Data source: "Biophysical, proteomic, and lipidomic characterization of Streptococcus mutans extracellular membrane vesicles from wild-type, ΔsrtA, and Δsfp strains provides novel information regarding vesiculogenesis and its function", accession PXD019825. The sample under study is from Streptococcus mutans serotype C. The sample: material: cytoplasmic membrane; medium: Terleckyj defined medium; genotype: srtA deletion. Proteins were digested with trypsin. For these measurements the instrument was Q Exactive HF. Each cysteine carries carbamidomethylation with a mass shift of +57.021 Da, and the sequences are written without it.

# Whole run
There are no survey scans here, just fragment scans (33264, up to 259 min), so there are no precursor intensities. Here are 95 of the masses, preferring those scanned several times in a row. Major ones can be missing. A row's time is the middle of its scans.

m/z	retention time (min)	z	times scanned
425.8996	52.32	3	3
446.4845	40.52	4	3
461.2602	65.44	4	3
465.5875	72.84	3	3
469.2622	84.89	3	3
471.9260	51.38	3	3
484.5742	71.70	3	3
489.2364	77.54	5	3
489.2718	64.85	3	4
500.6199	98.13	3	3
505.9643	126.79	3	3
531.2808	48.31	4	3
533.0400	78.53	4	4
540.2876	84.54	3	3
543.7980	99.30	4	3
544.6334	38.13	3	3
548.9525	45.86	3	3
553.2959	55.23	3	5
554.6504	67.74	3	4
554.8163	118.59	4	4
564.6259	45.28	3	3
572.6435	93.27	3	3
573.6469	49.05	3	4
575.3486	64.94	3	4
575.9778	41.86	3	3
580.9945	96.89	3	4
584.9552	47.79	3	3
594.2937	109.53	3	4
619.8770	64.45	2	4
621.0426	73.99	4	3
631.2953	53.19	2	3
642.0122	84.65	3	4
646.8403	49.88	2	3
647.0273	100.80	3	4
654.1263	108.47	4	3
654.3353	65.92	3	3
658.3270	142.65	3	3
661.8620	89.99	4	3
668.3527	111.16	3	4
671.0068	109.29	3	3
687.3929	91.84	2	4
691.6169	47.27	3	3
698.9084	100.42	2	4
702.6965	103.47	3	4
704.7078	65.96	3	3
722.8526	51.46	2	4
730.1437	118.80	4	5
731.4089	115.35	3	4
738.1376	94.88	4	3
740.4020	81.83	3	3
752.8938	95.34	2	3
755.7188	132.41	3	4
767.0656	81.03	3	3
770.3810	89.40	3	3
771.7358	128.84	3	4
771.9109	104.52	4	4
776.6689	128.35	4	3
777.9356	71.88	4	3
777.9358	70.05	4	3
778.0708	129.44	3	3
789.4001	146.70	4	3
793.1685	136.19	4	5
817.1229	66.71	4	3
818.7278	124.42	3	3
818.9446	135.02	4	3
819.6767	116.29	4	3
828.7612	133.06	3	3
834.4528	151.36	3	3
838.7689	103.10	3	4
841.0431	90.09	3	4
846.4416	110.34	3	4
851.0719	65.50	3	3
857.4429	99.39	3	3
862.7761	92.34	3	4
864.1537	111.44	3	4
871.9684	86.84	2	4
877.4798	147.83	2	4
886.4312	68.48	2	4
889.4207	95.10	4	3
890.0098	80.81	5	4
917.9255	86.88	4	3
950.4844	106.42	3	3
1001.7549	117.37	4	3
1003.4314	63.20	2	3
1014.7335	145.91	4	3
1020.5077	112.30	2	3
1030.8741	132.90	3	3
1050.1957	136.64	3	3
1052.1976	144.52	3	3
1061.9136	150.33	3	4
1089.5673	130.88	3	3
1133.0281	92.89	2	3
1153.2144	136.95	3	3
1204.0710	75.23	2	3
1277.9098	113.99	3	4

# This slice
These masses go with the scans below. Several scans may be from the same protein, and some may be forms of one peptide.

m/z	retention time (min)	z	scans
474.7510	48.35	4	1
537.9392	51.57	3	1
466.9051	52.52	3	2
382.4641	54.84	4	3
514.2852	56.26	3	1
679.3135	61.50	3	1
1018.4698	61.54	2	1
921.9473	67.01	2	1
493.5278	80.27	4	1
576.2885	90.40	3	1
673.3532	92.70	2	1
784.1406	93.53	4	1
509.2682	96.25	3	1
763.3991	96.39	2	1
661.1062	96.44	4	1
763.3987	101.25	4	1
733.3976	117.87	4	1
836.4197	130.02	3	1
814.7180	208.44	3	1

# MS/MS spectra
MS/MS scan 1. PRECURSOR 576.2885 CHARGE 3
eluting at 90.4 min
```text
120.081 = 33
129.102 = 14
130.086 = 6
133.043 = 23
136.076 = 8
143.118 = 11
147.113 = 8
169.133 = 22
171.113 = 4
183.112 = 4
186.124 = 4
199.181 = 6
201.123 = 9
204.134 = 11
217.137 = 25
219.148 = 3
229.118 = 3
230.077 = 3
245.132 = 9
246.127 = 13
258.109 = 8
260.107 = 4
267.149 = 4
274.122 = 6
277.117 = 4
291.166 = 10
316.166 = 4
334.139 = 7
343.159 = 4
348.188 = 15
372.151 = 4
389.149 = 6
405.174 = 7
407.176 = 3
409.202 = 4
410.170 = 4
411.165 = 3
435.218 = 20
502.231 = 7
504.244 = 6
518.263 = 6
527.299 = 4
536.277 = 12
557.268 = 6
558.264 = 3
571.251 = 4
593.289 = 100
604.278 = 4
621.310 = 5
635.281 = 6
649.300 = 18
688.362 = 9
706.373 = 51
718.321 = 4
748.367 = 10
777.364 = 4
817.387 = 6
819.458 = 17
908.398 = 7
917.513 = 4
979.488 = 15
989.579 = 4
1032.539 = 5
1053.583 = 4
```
Match: IMAGEFVCLIGTSGSGK, secure, 99%
Source protein: Quaternary amine transport ATP-binding protein (IGS65_007385, A0AAX1K1G4)
Peak identities: 120.081 = immonium F | 129.102 = y1-H2O | 130.086 = y1-NH3 | 133.043 = immonium C(cam) | 143.118 = int. IG-CO | 147.113 = y1 | 171.113 = int. IG | 186.124 = y2-H2O | 204.134 = y2 | 217.137 = a2 | 245.132 = b2 | 246.127 = int. CL-CO | 258.109 = int. AGE | 260.107 = int. VC | 274.122 = int. CL | 277.117 = int. EF | 291.166 = y3 | 316.166 = b3 | 334.139 = int. GEF | 348.188 = y4 | 389.149 = int. MAGE | 405.174 = int. AGEF | 407.176 = int. FVC | 435.218 = y5 | 502.231 = b5 | 593.289 = y7 | 621.310 = a6 | 649.300 = b6 | 688.362 = y8-H2O | 706.373 = y8 | 748.367 = b7 | 819.458 = y9 | 908.398 = b8 | 979.488 = y10

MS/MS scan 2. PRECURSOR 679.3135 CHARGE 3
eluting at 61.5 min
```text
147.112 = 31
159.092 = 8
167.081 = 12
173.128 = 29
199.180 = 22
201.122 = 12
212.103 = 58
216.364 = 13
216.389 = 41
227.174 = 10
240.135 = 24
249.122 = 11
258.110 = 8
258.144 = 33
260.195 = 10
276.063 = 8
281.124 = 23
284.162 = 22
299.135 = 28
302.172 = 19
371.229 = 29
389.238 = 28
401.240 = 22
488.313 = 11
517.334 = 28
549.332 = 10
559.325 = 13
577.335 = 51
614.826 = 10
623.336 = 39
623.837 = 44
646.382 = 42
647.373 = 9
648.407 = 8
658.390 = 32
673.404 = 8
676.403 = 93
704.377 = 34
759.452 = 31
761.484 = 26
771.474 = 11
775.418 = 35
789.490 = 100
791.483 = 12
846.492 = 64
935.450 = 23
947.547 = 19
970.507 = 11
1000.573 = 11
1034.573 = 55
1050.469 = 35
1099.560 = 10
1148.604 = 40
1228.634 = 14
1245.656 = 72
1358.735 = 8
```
Match: ILQEEGCGVDCATDVELK, secure, 99%
Source protein: Diaminopimelate decarboxylase (IGS65_000180, A0AAX1K2E6)
Peak identities: 147.112 = y1 | 199.180 = a2 | 227.174 = b2 | 260.195 = y2 | 302.172 = y5++ | 371.229 = y3-H2O | 389.238 = y3 | 488.313 = y4 | 704.377 = y6 | 775.418 = y7 | 935.450 = y8 | 1050.469 = y9
Looks chimeric with: KFTSIVLPNSTSIEKIEK, charge 3, m/z 678.72; its peaks: 517.334 = y4 | 577.335 = b5 | 676.403 = b6 | 789.490 = b7 | 846.492 = y7 | 1000.573 = b9 | 1034.573 = y9

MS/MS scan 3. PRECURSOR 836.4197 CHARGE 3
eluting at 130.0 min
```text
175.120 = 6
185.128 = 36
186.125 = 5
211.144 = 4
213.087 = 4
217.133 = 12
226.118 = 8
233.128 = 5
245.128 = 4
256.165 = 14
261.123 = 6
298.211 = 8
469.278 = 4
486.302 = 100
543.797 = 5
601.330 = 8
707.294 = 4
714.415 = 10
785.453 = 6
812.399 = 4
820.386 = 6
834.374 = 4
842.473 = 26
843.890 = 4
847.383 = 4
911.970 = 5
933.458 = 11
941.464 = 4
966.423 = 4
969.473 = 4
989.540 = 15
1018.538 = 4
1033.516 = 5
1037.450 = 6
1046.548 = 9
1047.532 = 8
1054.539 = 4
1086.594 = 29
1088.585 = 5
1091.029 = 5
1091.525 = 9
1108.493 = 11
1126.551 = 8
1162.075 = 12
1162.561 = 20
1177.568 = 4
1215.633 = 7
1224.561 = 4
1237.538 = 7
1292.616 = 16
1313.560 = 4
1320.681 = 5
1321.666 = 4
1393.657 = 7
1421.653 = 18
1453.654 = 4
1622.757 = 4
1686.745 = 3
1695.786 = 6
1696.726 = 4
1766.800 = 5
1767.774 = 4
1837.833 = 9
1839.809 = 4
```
Match: ALAADQDIILMDEPFGALDPITR and a sodium ion in place of a proton (+21.982 Da), position not fixed by the fragments, probable, 90%
Source protein: Quaternary amine transport ATP-binding protein (IGS65_007385, A0AAX1K1G4)
Peak identities: 175.120 = y1 | 185.128 = b2 | 186.125 = y3-H2O++ | 211.144 = int. PI | 213.087 = int. DP | 217.133 = int. PF-CO | 245.128 = int. PF | 256.165 = b3 | 469.278 = y4-NH3 | 486.302 = y4 | 543.797 = y10++ | 601.330 = y5 | 707.294 = b7 | 714.415 = y6 | 785.453 = y7 | 820.386 = b8 | 842.473 = y8 | 933.458 = b9 | 969.473 = y17++ | 989.540 = y9 | 1033.516 = y18++ | 1046.548 = b10 | 1086.594 = y10 | 1091.029 = y19++ | 1091.525 = y19++ isotope | 1126.551 = y20++ | 1162.075 = y21++ | 1215.633 = y11 | 1292.616 = b12 | 1393.657 = a13 | 1421.653 = b13

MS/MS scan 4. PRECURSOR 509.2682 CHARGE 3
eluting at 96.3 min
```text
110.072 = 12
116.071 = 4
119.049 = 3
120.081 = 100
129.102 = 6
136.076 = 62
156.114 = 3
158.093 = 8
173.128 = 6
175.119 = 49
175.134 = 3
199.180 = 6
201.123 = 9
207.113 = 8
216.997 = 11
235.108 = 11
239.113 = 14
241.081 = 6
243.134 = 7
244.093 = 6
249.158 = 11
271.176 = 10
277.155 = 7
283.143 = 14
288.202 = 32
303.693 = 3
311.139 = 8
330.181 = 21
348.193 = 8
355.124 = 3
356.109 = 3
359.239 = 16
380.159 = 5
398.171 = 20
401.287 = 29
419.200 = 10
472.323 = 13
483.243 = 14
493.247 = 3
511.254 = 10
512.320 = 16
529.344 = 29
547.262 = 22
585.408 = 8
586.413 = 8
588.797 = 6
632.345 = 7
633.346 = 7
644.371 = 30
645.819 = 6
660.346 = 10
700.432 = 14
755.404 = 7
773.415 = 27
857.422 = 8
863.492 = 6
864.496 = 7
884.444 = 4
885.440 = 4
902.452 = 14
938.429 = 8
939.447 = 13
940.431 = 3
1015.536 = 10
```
Match: ISFYLEEDQLLR, secure, 99%
Source protein: Quaternary amine transport ATP-binding protein (IGS65_007385, A0AAX1K1G4)
Peak identities: 120.081 = immonium F | 136.076 = immonium Y | 158.093 = y1-NH3 | 173.128 = a2 | 175.119 = y1 | 201.123 = b2 | 207.113 = int. SF-CO | 235.108 = int. SF | 243.134 = int. LE | 244.093 = int. DQ | 249.158 = int. YL-CO | 271.176 = y2-NH3 | 277.155 = int. YL | 283.143 = int. FY-CO | 288.202 = y2 | 311.139 = int. FY | 330.181 = b3-H2O | 348.193 = b3 | 380.159 = int. SFY-H2O | 398.171 = int. SFY | 401.287 = y3 | 493.247 = b4-H2O | 511.254 = b4 | 512.320 = y4-NH3 | 529.344 = y4 | 644.371 = y5 | 755.404 = y6-H2O | 773.415 = y6 | 884.444 = y7-H2O | 885.440 = y7-H2O isotope | 902.452 = y7 | 1015.536 = y8
Looks chimeric with: RFDQIYDLIAIR, charge 3, m/z 508.28; its peaks: 359.239 = y3 | 419.200 = b3 | 472.323 = y4 | 547.262 = b4 | 585.408 = y5 | 660.346 = b5 | 700.432 = y6 | 863.492 = y7 | 938.429 = b7

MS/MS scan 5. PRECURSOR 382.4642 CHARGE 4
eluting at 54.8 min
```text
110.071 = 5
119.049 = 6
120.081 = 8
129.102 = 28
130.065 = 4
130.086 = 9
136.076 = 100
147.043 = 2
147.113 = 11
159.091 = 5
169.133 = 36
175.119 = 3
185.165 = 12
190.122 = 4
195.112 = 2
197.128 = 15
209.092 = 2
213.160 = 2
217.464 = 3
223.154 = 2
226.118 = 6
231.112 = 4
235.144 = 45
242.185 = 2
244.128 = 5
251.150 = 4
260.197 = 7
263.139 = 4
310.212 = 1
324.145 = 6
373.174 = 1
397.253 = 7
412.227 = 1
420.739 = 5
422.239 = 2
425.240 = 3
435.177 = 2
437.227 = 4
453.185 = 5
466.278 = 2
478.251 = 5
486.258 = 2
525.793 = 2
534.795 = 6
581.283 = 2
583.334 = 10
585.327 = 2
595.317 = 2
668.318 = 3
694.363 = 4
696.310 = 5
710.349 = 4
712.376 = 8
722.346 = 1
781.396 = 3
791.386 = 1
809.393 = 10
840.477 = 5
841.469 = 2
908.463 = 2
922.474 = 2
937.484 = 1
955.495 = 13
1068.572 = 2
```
Match: YVPVIDKEWHLK, secure, 99%
Source protein: Quaternary amine transport ATP-binding protein (IGS65_007385, A0AAX1K1G4)
Peak identities: 110.071 = immonium H | 129.102 = y1-H2O | 130.086 = y1-NH3 | 136.076 = immonium Y | 147.113 = y1 | 159.091 = immonium W | 169.133 = int. VP-CO | 185.165 = int. VI-CO | 197.128 = int. VP | 213.160 = int. VI | 223.154 = int. HL-CO | 235.144 = a2 | 242.185 = y2-H2O | 244.128 = int. DK | 251.150 = int. HL | 260.197 = y2 | 263.139 = b2 | 310.212 = int. PVI | 324.145 = int. WH | 397.253 = y3 | 412.227 = y6-NH3++ | 420.739 = y6++ | 422.239 = y10+++ | 425.240 = int. PVID | 435.177 = int. EWH-H2O | 437.227 = int. WHL | 453.185 = int. EWH | 478.251 = y7++ | 486.258 = int. IDKE | 525.793 = y8-H2O++ | 534.795 = y8++ | 581.283 = int. KEWH | 583.334 = y4 | 694.363 = y5-H2O | 712.376 = y5 | 840.477 = y6 | 937.484 = y7-H2O | 955.495 = y7 | 1068.572 = y8

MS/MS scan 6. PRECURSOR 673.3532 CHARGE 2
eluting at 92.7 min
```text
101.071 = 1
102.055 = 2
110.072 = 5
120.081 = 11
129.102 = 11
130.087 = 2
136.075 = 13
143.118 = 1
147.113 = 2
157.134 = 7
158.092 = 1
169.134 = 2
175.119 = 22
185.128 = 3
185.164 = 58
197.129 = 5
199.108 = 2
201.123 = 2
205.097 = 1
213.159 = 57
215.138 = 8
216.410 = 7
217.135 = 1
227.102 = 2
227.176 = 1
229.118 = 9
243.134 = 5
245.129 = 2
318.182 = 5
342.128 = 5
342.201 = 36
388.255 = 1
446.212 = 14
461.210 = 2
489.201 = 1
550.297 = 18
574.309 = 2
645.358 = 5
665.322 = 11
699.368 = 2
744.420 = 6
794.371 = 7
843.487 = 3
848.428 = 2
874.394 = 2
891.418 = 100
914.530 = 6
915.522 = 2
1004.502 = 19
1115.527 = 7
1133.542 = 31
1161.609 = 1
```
Match: LVELPEDFLDR, secure, 99%
Source protein: Quaternary amine transport ATP-binding protein (IGS65_007385, A0AAX1K1G4)
Peak identities: 102.055 = immonium E | 120.081 = immonium F | 158.092 = y1-NH3 | 175.119 = y1 | 185.164 = a2 | 199.108 = int. PE-CO | 201.123 = int. VE-CO | 213.159 = b2 | 215.138 = int. EL-CO | 227.102 = int. PE | 229.118 = int. VE | 243.134 = int. EL | 342.128 = int. PED | 342.201 = b3 | 446.212 = y7++ | 550.297 = y4 | 665.322 = y5 | 794.371 = y6 | 874.394 = y7-NH3 | 891.418 = y7 | 1004.502 = y8 | 1115.527 = y9-H2O | 1133.542 = y9

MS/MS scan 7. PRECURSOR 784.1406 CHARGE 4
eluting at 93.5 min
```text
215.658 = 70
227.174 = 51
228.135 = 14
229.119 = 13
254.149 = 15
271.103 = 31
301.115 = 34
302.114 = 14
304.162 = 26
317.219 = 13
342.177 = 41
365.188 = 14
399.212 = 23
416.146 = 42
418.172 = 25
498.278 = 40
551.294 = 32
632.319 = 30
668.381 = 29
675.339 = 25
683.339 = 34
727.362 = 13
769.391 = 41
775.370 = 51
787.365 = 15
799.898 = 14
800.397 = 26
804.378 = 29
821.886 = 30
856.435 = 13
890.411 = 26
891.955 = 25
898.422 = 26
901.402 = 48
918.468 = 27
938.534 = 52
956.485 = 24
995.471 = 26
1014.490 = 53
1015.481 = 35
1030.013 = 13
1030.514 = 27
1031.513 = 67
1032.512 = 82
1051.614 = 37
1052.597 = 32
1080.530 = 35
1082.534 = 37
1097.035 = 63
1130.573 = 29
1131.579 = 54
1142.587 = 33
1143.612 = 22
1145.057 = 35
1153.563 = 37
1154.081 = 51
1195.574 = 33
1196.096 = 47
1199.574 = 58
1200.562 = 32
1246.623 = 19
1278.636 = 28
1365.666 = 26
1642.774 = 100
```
Match: ILDANDWLSVQVHPDNAYALEHEGELGK, probable, 90%
Source protein: Mannose-6-phosphate isomerase (pmi, Q59935)
Peak identities: 227.174 = b2 | 301.115 = int. DAN | 317.219 = y3 | 632.319 = y6 | 769.391 = y7 | 821.886 = y15++ | 890.411 = y16++ | 898.422 = y8 | 995.471 = y18-NH3++ | 1082.534 = y10 | 1097.035 = y20++ | 1145.057 = y21-NH3++ | 1153.563 = y21++ | 1246.623 = y22++ | 1642.774 = y15

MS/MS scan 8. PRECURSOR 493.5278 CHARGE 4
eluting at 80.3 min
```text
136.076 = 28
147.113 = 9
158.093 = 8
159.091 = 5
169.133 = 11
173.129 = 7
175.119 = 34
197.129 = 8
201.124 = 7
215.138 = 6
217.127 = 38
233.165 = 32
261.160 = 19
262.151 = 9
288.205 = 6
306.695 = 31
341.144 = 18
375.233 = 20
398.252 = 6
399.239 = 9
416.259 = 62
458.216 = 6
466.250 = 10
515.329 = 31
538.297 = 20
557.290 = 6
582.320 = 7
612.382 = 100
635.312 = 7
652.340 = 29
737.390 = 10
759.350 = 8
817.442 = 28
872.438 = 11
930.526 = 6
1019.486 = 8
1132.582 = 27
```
Match: IFIKGEEISDLNPVQLR, secure, 99%
Source protein: Quaternary amine transport ATP-binding protein (IGS65_007385, A0AAX1K1G4)
Peak identities: 158.093 = y1-NH3 | 169.133 = int. PV-CO | 173.129 = int. IS-CO | 175.119 = y1 | 197.129 = int. PV | 201.124 = int. IS | 233.165 = a2 | 261.160 = b2 | 288.205 = y2 | 306.695 = y5++ | 398.252 = y3-H2O | 399.239 = y3-NH3 | 416.259 = y3 | 515.329 = y4 | 612.382 = y5 | 817.442 = b7 | 930.526 = b8 | 1132.582 = b10

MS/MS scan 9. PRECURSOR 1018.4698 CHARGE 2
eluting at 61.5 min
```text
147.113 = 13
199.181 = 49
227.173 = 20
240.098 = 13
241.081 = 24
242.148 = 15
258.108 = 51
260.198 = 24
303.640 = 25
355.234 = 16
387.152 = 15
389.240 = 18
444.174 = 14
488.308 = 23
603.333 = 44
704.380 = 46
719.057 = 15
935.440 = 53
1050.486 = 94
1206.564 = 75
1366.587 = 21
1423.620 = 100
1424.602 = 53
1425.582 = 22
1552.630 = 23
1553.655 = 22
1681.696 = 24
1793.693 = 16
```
Same neutral mass as scan 2, at another charge and at about the same time. Recurring here: scan 2's b2, y1, y2, y3, y4, y6, y8 and y9.
Match: ILQEEGCGVDCATDVELK, secure, 99%
Source protein: Diaminopimelate decarboxylase (IGS65_000180, A0AAX1K2E6)
Peak identities: 147.113 = y1 | 199.181 = a2 | 227.173 = b2 | 240.098 = int. QE-H2O | 242.148 = int. LQ | 258.108 = int. QE | 260.198 = y2 | 355.234 = b3 | 387.152 = int. QEE | 389.240 = y3 | 444.174 = int. QEEG | 488.308 = y4 | 603.333 = y5 | 704.380 = y6 | 935.440 = y8 | 1050.486 = y9 | 1206.564 = y11 | 1366.587 = y12 | 1423.620 = y13 | 1681.696 = y15

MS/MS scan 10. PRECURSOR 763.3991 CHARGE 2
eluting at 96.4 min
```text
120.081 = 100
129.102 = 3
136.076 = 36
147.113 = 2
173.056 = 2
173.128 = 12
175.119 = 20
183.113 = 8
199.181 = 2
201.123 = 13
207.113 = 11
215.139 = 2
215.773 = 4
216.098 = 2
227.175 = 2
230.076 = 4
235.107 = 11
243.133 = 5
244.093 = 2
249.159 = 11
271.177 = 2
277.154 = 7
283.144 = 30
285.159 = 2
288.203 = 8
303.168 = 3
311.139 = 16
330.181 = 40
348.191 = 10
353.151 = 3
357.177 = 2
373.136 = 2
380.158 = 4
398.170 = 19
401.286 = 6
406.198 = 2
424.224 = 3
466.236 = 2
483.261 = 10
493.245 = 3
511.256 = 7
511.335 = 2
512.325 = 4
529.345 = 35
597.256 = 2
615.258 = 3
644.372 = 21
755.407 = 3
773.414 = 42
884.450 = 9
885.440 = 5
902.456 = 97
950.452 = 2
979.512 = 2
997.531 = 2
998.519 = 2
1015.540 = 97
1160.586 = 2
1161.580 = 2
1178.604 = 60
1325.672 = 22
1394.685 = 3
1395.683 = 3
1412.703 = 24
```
The same neutral mass as scan 4, in a different charge state and at about the same time. Shared peaks include that scan's y1, y2, y3, y4, y5, y6, y7 and y8.
Match: ISFYLEEDQLLR, secure, 99%
Source protein: Quaternary amine transport ATP-binding protein (IGS65_007385, A0AAX1K1G4)
Peak identities: 120.081 = immonium F | 136.076 = immonium Y | 173.128 = a2 | 175.119 = y1 | 183.113 = b2-H2O | 199.181 = int. LL-CO | 201.123 = b2 | 207.113 = int. SF-CO | 215.139 = int. LE-CO | 216.098 = int. DQ-CO | 227.175 = int. LL | 235.107 = int. SF | 243.133 = int. LE | 244.093 = int. DQ | 249.159 = int. YL-CO | 271.177 = y2-NH3 | 277.154 = int. YL | 283.144 = int. FY-CO | 288.203 = y2 | 311.139 = int. FY | 330.181 = b3-H2O | 348.191 = b3 | 357.177 = int. DQL | 373.136 = int. EDQ | 380.158 = int. SFY-H2O | 398.170 = int. SFY | 401.286 = y3 | 406.198 = int. YLE | 424.224 = int. FYL | 483.261 = a4 | 493.245 = b4-H2O | 511.256 = b4 | 511.335 = y4-H2O | 529.345 = y4 | 644.372 = y5 | 755.407 = y6-H2O | 773.414 = y6 | 884.450 = y7-H2O | 902.456 = y7 | 997.531 = y8-H2O | 998.519 = y8-NH3 | 1015.540 = y8 | 1160.586 = y9-H2O | 1161.580 = y9-NH3 | 1178.604 = y9 | 1325.672 = y10 | 1394.685 = y11-H2O | 1395.683 = y11-NH3 | 1412.703 = y11

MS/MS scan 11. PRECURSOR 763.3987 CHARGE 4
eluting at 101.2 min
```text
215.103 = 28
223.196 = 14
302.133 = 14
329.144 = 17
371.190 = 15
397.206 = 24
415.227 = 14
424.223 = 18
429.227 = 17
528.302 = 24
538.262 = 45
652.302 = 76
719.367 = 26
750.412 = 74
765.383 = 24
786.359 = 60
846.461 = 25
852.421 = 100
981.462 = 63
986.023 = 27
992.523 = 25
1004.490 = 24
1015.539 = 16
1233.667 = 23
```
Match: VDSLLVTDKDNKLLGMIDVESLNNNYK, probable, 90%
Source protein: Quaternary amine transport ATP-binding protein (IGS65_007385, A0AAX1K1G4)
Peak identities: 215.103 = b2 | 302.133 = b3 | 397.206 = b4-H2O | 424.223 = y3 | 528.302 = b5 | 538.262 = y4 | 652.302 = y5 | 765.383 = y6 | 852.421 = y7 | 981.462 = y8 | 986.023 = b18++

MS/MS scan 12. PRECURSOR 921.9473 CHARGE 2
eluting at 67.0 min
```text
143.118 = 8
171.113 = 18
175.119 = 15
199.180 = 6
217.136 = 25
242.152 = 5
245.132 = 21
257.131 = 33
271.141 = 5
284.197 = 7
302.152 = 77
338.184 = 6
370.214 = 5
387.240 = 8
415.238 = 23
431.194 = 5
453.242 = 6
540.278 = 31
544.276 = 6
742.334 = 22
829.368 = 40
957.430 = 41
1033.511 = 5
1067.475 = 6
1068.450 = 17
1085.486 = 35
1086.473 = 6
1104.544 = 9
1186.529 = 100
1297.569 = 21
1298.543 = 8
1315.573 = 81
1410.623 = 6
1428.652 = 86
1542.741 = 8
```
Match: GIMILETQQSSDTTYR, secure, 99%
Source protein: Mannose-6-phosphate isomerase (pmi, Q59935)
Peak identities: 143.118 = a2 | 171.113 = b2 | 175.119 = y1 | 217.136 = int. IM-CO | 245.132 = int. IM | 302.152 = b3 | 338.184 = y2 | 387.240 = a4 | 415.238 = b4 | 540.278 = y4 | 742.334 = y6 | 829.368 = y7 | 957.430 = y8 | 1067.475 = y9-H2O | 1068.450 = y9-NH3 | 1085.486 = y9 | 1186.529 = y10 | 1297.569 = y11-H2O | 1298.543 = y11-NH3 | 1315.573 = y11 | 1410.623 = y12-H2O | 1428.652 = y12

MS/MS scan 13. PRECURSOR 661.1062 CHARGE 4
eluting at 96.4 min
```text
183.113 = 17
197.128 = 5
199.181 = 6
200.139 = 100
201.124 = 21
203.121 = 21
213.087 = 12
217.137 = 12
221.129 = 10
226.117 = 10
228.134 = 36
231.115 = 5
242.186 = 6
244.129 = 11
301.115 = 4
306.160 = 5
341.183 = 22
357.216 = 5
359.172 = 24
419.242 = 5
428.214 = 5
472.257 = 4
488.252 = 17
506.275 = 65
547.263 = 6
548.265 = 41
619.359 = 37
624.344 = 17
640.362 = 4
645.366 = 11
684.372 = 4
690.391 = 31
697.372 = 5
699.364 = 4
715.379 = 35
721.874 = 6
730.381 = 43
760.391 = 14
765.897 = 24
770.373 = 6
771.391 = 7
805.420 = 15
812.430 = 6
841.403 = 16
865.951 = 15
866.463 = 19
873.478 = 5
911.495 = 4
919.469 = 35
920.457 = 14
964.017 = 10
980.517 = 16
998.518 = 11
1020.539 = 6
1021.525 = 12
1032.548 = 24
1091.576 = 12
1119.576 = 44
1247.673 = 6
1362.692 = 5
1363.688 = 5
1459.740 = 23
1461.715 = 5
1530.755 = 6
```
Match: NIMLKDPVSIAPDKSLNDAISLMR, secure, 99%
Source protein: Quaternary amine transport ATP-binding protein (IGS65_007385, A0AAX1K1G4)
Peak identities: 183.113 = int. SI-H2O | 197.128 = int. PV | 200.139 = a2 | 201.124 = int. SI | 213.087 = int. DP | 228.134 = b2 | 242.186 = int. LK | 244.129 = int. KD | 301.115 = int. NDA | 306.160 = y2 | 341.183 = int. KDP | 359.172 = b3 | 419.242 = y3 | 428.214 = int. PDKS | 472.257 = b4 | 488.252 = int. MLKD | 506.275 = y4 | 619.359 = y5 | 624.344 = y11++ | 640.362 = b12++ | 690.391 = y6 | 697.372 = b6-H2O | 715.379 = b6 | 721.874 = y13-NH3++ | 730.381 = y13++ | 765.897 = y14++ | 805.420 = y7 | 812.430 = b7 | 865.951 = y16++ | 911.495 = b8 | 919.469 = y8 | 964.017 = y18++ | 980.517 = b9-H2O | 998.518 = b9 | 1021.525 = y19++ | 1032.548 = y9 | 1119.576 = y10 | 1247.673 = y11 | 1362.692 = y12 | 1363.688 = y12 isotope | 1459.740 = y13

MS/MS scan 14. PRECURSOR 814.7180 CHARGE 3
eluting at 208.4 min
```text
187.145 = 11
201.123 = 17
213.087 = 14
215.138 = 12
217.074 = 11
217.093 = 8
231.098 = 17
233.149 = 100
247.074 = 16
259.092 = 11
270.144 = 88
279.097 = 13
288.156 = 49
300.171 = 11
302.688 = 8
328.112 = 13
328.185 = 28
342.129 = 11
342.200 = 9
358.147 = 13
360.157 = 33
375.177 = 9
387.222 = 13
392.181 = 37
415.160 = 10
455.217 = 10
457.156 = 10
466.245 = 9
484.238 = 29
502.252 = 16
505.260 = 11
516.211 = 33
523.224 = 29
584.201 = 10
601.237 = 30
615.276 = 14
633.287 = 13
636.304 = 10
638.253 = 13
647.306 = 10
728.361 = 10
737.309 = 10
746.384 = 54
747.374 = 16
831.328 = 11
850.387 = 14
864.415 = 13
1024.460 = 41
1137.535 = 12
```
Match: SSLVDMLYDIIWGNQDTEETL, probable, 90%
Source protein: Quaternary amine transport ATP-binding protein (IGS65_007385, A0AAX1K1G4)
Peak identities: 201.123 = int. SL | 213.087 = int. TE-H2O | 215.138 = y2-H2O | 231.098 = int. TE | 233.149 = y2 | 247.074 = int. DM | 259.092 = int. EE | 270.144 = b3-H2O | 279.097 = int. YD | 288.156 = b3 | 300.171 = int. IW | 328.185 = int. LVD | 342.200 = int. DII | 358.147 = int. WGN | 360.157 = int. DML | 387.222 = b4 | 392.181 = int. LYD | 484.238 = b5-H2O | 502.252 = b5 | 523.224 = int. DMLY | 615.276 = b6-H2O | 633.287 = b6 | 728.361 = b7-H2O | 746.384 = b7 | 1024.460 = b9 | 1137.535 = b10

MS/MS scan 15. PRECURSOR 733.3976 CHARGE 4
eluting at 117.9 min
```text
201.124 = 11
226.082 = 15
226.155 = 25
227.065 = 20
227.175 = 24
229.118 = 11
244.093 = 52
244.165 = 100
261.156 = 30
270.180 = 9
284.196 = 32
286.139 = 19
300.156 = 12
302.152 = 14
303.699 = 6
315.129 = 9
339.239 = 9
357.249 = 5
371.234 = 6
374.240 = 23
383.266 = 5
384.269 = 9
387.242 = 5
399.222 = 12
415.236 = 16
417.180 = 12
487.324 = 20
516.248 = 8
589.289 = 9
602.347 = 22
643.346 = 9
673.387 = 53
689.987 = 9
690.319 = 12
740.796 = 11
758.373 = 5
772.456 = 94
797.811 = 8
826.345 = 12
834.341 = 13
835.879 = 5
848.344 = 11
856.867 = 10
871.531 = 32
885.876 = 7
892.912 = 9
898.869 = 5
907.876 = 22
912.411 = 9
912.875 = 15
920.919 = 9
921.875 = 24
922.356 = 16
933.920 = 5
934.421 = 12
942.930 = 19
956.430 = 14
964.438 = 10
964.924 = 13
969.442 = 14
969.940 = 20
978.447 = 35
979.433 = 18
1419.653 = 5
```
Match: LLGMIDVESLNNNYKQNLVVADILNK, probable, 90%
Source protein: Quaternary amine transport ATP-binding protein (IGS65_007385, A0AAX1K1G4)
Peak identities: 201.124 = int. SL | 227.175 = b2 | 229.118 = int. ID | 244.165 = y4++ | 261.156 = y2 | 270.180 = int. VVA | 284.196 = b3 | 286.139 = int. VAD | 300.156 = int. ADI | 302.152 = int. LGM | 374.240 = y3 | 383.266 = int. LVVA | 387.242 = a4 | 399.222 = int. VADI | 415.236 = b4 | 417.180 = int. GMID | 487.324 = y4 | 602.347 = y5 | 643.346 = b6 | 673.387 = y6 | 772.456 = y7 | 871.531 = y8

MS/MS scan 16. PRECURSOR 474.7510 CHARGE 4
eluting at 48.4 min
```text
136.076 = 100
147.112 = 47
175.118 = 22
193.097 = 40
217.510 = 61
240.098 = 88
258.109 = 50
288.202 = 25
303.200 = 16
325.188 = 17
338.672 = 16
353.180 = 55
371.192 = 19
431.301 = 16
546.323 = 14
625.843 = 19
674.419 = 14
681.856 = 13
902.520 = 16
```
Match: EQLFQGYQDLKDKGVK, secure, 99%
Source protein: Diaminopimelate decarboxylase (IGS65_000180, A0AAX1K2E6)
Peak identities: 136.076 = immonium Y | 147.112 = y1 | 240.098 = b2-H2O | 258.109 = b2 | 303.200 = y3 | 353.180 = b3-H2O | 371.192 = b3 | 431.301 = y4 | 546.323 = y5 | 625.843 = y11++ | 674.419 = y6 | 902.520 = y8

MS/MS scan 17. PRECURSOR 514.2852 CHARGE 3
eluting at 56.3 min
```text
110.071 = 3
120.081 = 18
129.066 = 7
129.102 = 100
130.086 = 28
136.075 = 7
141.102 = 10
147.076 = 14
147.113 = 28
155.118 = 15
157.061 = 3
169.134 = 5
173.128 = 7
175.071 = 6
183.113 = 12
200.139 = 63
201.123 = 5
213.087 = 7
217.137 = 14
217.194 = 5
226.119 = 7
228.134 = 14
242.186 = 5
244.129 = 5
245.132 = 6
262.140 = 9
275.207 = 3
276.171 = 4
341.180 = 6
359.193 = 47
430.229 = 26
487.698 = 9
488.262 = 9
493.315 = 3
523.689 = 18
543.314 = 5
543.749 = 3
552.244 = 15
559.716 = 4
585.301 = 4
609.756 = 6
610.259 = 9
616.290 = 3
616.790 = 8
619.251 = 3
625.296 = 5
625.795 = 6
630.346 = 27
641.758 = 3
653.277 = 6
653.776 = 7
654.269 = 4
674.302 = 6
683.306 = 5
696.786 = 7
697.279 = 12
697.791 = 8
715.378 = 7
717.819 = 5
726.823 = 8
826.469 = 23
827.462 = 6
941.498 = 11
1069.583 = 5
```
Relative to scan 13, the neutral mass is about 1100.56 Da lighter. The peaks in common include scan 13's b2 and b6. Moved by the same mass: that scan's y11 to 147.113 (y1 here).
Match: NIMLKDPVSIAPDK, secure, 99%
Source protein: Quaternary amine transport ATP-binding protein (IGS65_007385, A0AAX1K1G4)
Peak identities: 129.102 = y1-H2O | 130.086 = y1-NH3 | 147.113 = y1 | 173.128 = int. SI-CO | 183.113 = int. SI-H2O | 200.139 = a2 | 201.123 = int. SI | 213.087 = int. DP | 217.137 = int. IM-CO | 228.134 = b2 | 242.186 = int. LK | 244.129 = y2-H2O | 245.132 = int. IM | 262.140 = y2 | 341.180 = y3-H2O | 359.193 = y3 | 430.229 = y4 | 543.314 = y5 | 630.346 = y6 | 715.378 = b6 | 826.469 = y8 | 941.498 = y9 | 1069.583 = y10

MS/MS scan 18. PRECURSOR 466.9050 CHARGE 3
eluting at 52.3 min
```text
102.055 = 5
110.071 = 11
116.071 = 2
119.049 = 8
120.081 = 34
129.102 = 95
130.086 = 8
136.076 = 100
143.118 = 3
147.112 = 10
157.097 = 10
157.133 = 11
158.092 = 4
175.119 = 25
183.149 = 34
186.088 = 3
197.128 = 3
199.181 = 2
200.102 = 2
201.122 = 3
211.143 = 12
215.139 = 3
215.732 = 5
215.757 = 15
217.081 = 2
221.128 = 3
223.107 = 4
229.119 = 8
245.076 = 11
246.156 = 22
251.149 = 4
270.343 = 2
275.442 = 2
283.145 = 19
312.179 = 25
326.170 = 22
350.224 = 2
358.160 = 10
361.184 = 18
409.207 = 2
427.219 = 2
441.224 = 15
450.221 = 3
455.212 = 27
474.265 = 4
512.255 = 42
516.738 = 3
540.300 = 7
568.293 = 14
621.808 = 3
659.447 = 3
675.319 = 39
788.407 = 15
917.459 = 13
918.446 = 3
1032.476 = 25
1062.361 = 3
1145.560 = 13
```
Match: GVPLDELYAEHR, secure, 99%
Source protein: Mannose-6-phosphate isomerase (pmi, Q59935)
Peak identities: 102.055 = immonium E | 110.071 = immonium H | 129.102 = a2 | 136.076 = immonium Y | 157.097 = b2 | 158.092 = y1-NH3 | 175.119 = y1 | 183.149 = int. PL-CO | 197.128 = int. VP | 201.122 = int. LD-CO | 211.143 = int. PL | 217.081 = int. DE-CO | 229.119 = int. LD | 245.076 = int. DE | 312.179 = y2 | 326.170 = int. PLD | 358.160 = int. LDE | 441.224 = y3 | 450.221 = y7-H2O++ | 455.212 = int. PLDE | 512.255 = y4 | 516.738 = y8++ | 621.808 = y10++ | 675.319 = y5 | 788.407 = y6 | 917.459 = y7 | 1032.476 = y8 | 1145.560 = y9

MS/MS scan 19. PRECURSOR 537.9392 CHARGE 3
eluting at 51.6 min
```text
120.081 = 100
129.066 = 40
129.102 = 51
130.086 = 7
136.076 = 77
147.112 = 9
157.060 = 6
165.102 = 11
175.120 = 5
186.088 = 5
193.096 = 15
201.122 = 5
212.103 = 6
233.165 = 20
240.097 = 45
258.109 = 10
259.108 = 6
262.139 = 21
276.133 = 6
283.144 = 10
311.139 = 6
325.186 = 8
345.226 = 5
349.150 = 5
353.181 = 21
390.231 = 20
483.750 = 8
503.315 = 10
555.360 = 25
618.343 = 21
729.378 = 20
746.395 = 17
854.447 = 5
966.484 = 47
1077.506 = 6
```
Relative to scan 16, this peptide measures about 284.18 Da lighter. The peaks in common include scan 16's b2 and y1. Moved by the same mass, divided by the ion's charge: scan 16's y5 to 262.139 (y2 here), y6 to 390.231 (y3 here), y8 to 618.343 (y5 here), y11++ to 483.750 (y8++ here).
Match: EQLFQGYQDLKDK, secure, 99%
Source protein: Diaminopimelate decarboxylase (IGS65_000180, A0AAX1K2E6)
Peak identities: 120.081 = immonium F | 129.102 = y1-H2O | 130.086 = y1-NH3 | 136.076 = immonium Y | 147.112 = y1 | 186.088 = int. QG | 240.097 = b2-H2O | 258.109 = b2 | 262.139 = y2 | 276.133 = int. FQ | 349.150 = int. QGY | 353.181 = b3-H2O | 390.231 = y3 | 483.750 = y8++ | 503.315 = y4 | 618.343 = y5 | 729.378 = y6-NH3 | 746.395 = y6 | 966.484 = y8 | 1077.506 = y9-NH3

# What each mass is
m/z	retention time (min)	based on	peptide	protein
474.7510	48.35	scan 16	EQLFQGYQDLKDKGVK	Diaminopimelate decarboxylase (A0AAX1K2E6)
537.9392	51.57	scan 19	EQLFQGYQDLKDK	Diaminopimelate decarboxylase (A0AAX1K2E6)
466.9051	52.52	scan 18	GVPLDELYAEHR	pmi
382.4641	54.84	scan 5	YVPVIDKEWHLK	Quaternary amine transport ATP-binding protein (A0AAX1K1G4)
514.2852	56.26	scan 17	NIMLKDPVSIAPDK	Quaternary amine transport ATP-binding protein (A0AAX1K1G4)
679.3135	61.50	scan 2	ILQEEGCGVDCATDVELK	Diaminopimelate decarboxylase (A0AAX1K2E6)
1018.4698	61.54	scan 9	ILQEEGCGVDCATDVELK	Diaminopimelate decarboxylase (A0AAX1K2E6)
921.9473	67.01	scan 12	GIMILETQQSSDTTYR	pmi
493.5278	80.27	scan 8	IFIKGEEISDLNPVQLR	Quaternary amine transport ATP-binding protein (A0AAX1K1G4)
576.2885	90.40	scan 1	IMAGEFVCLIGTSGSGK	Quaternary amine transport ATP-binding protein (A0AAX1K1G4)
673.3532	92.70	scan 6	LVELPEDFLDR	Quaternary amine transport ATP-binding protein (A0AAX1K1G4)
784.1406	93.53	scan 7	ILDANDWLSVQVHPDNAYALEHEGELGK	pmi
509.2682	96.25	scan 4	ISFYLEEDQLLR	Quaternary amine transport ATP-binding protein (A0AAX1K1G4)
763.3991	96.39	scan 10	ISFYLEEDQLLR	Quaternary amine transport ATP-binding protein (A0AAX1K1G4)
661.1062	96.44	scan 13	NIMLKDPVSIAPDKSLNDAISLMR	Quaternary amine transport ATP-binding protein (A0AAX1K1G4)
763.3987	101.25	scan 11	VDSLLVTDKDNKLLGMIDVESLNNNYK	Quaternary amine transport ATP-binding protein (A0AAX1K1G4)
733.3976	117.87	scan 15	LLGMIDVESLNNNYKQNLVVADILNK	Quaternary amine transport ATP-binding protein (A0AAX1K1G4)
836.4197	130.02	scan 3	ALAADQDIILMDEPFGALDPITR with a sodium ion in place of a proton (+21.982 Da) (unlocalised)	Quaternary amine transport ATP-binding protein (A0AAX1K1G4)
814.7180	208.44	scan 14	SSLVDMLYDIIWGNQDTEETL	Quaternary amine transport ATP-binding protein (A0AAX1K1G4)

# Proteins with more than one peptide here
- Scans 1, 3, 4, 5, 6, 8, 10, 11, 13, 14, 15 and 17: 11 peptides of Quaternary amine transport ATP-binding protein (IGS65_007385, A0AAX1K1G4). These scans cover residues 29-45, 63-79, 125-135, 153-175, 257-280, 284-333, 346-357 and 363-383 of its 383 residues.
- Scans 2, 9, 16 and 19: 3 peptides of Diaminopimelate decarboxylase (IGS65_000180, A0AAX1K2E6). These scans cover residues 64-81 and 166-181 of its 416 residues.
- Scans 7, 12 and 18: 3 peptides of Mannose-6-phosphate isomerase (pmi, Q59935). These scans cover residues 57-68, 85-112 and 176-191 of its 316 residues.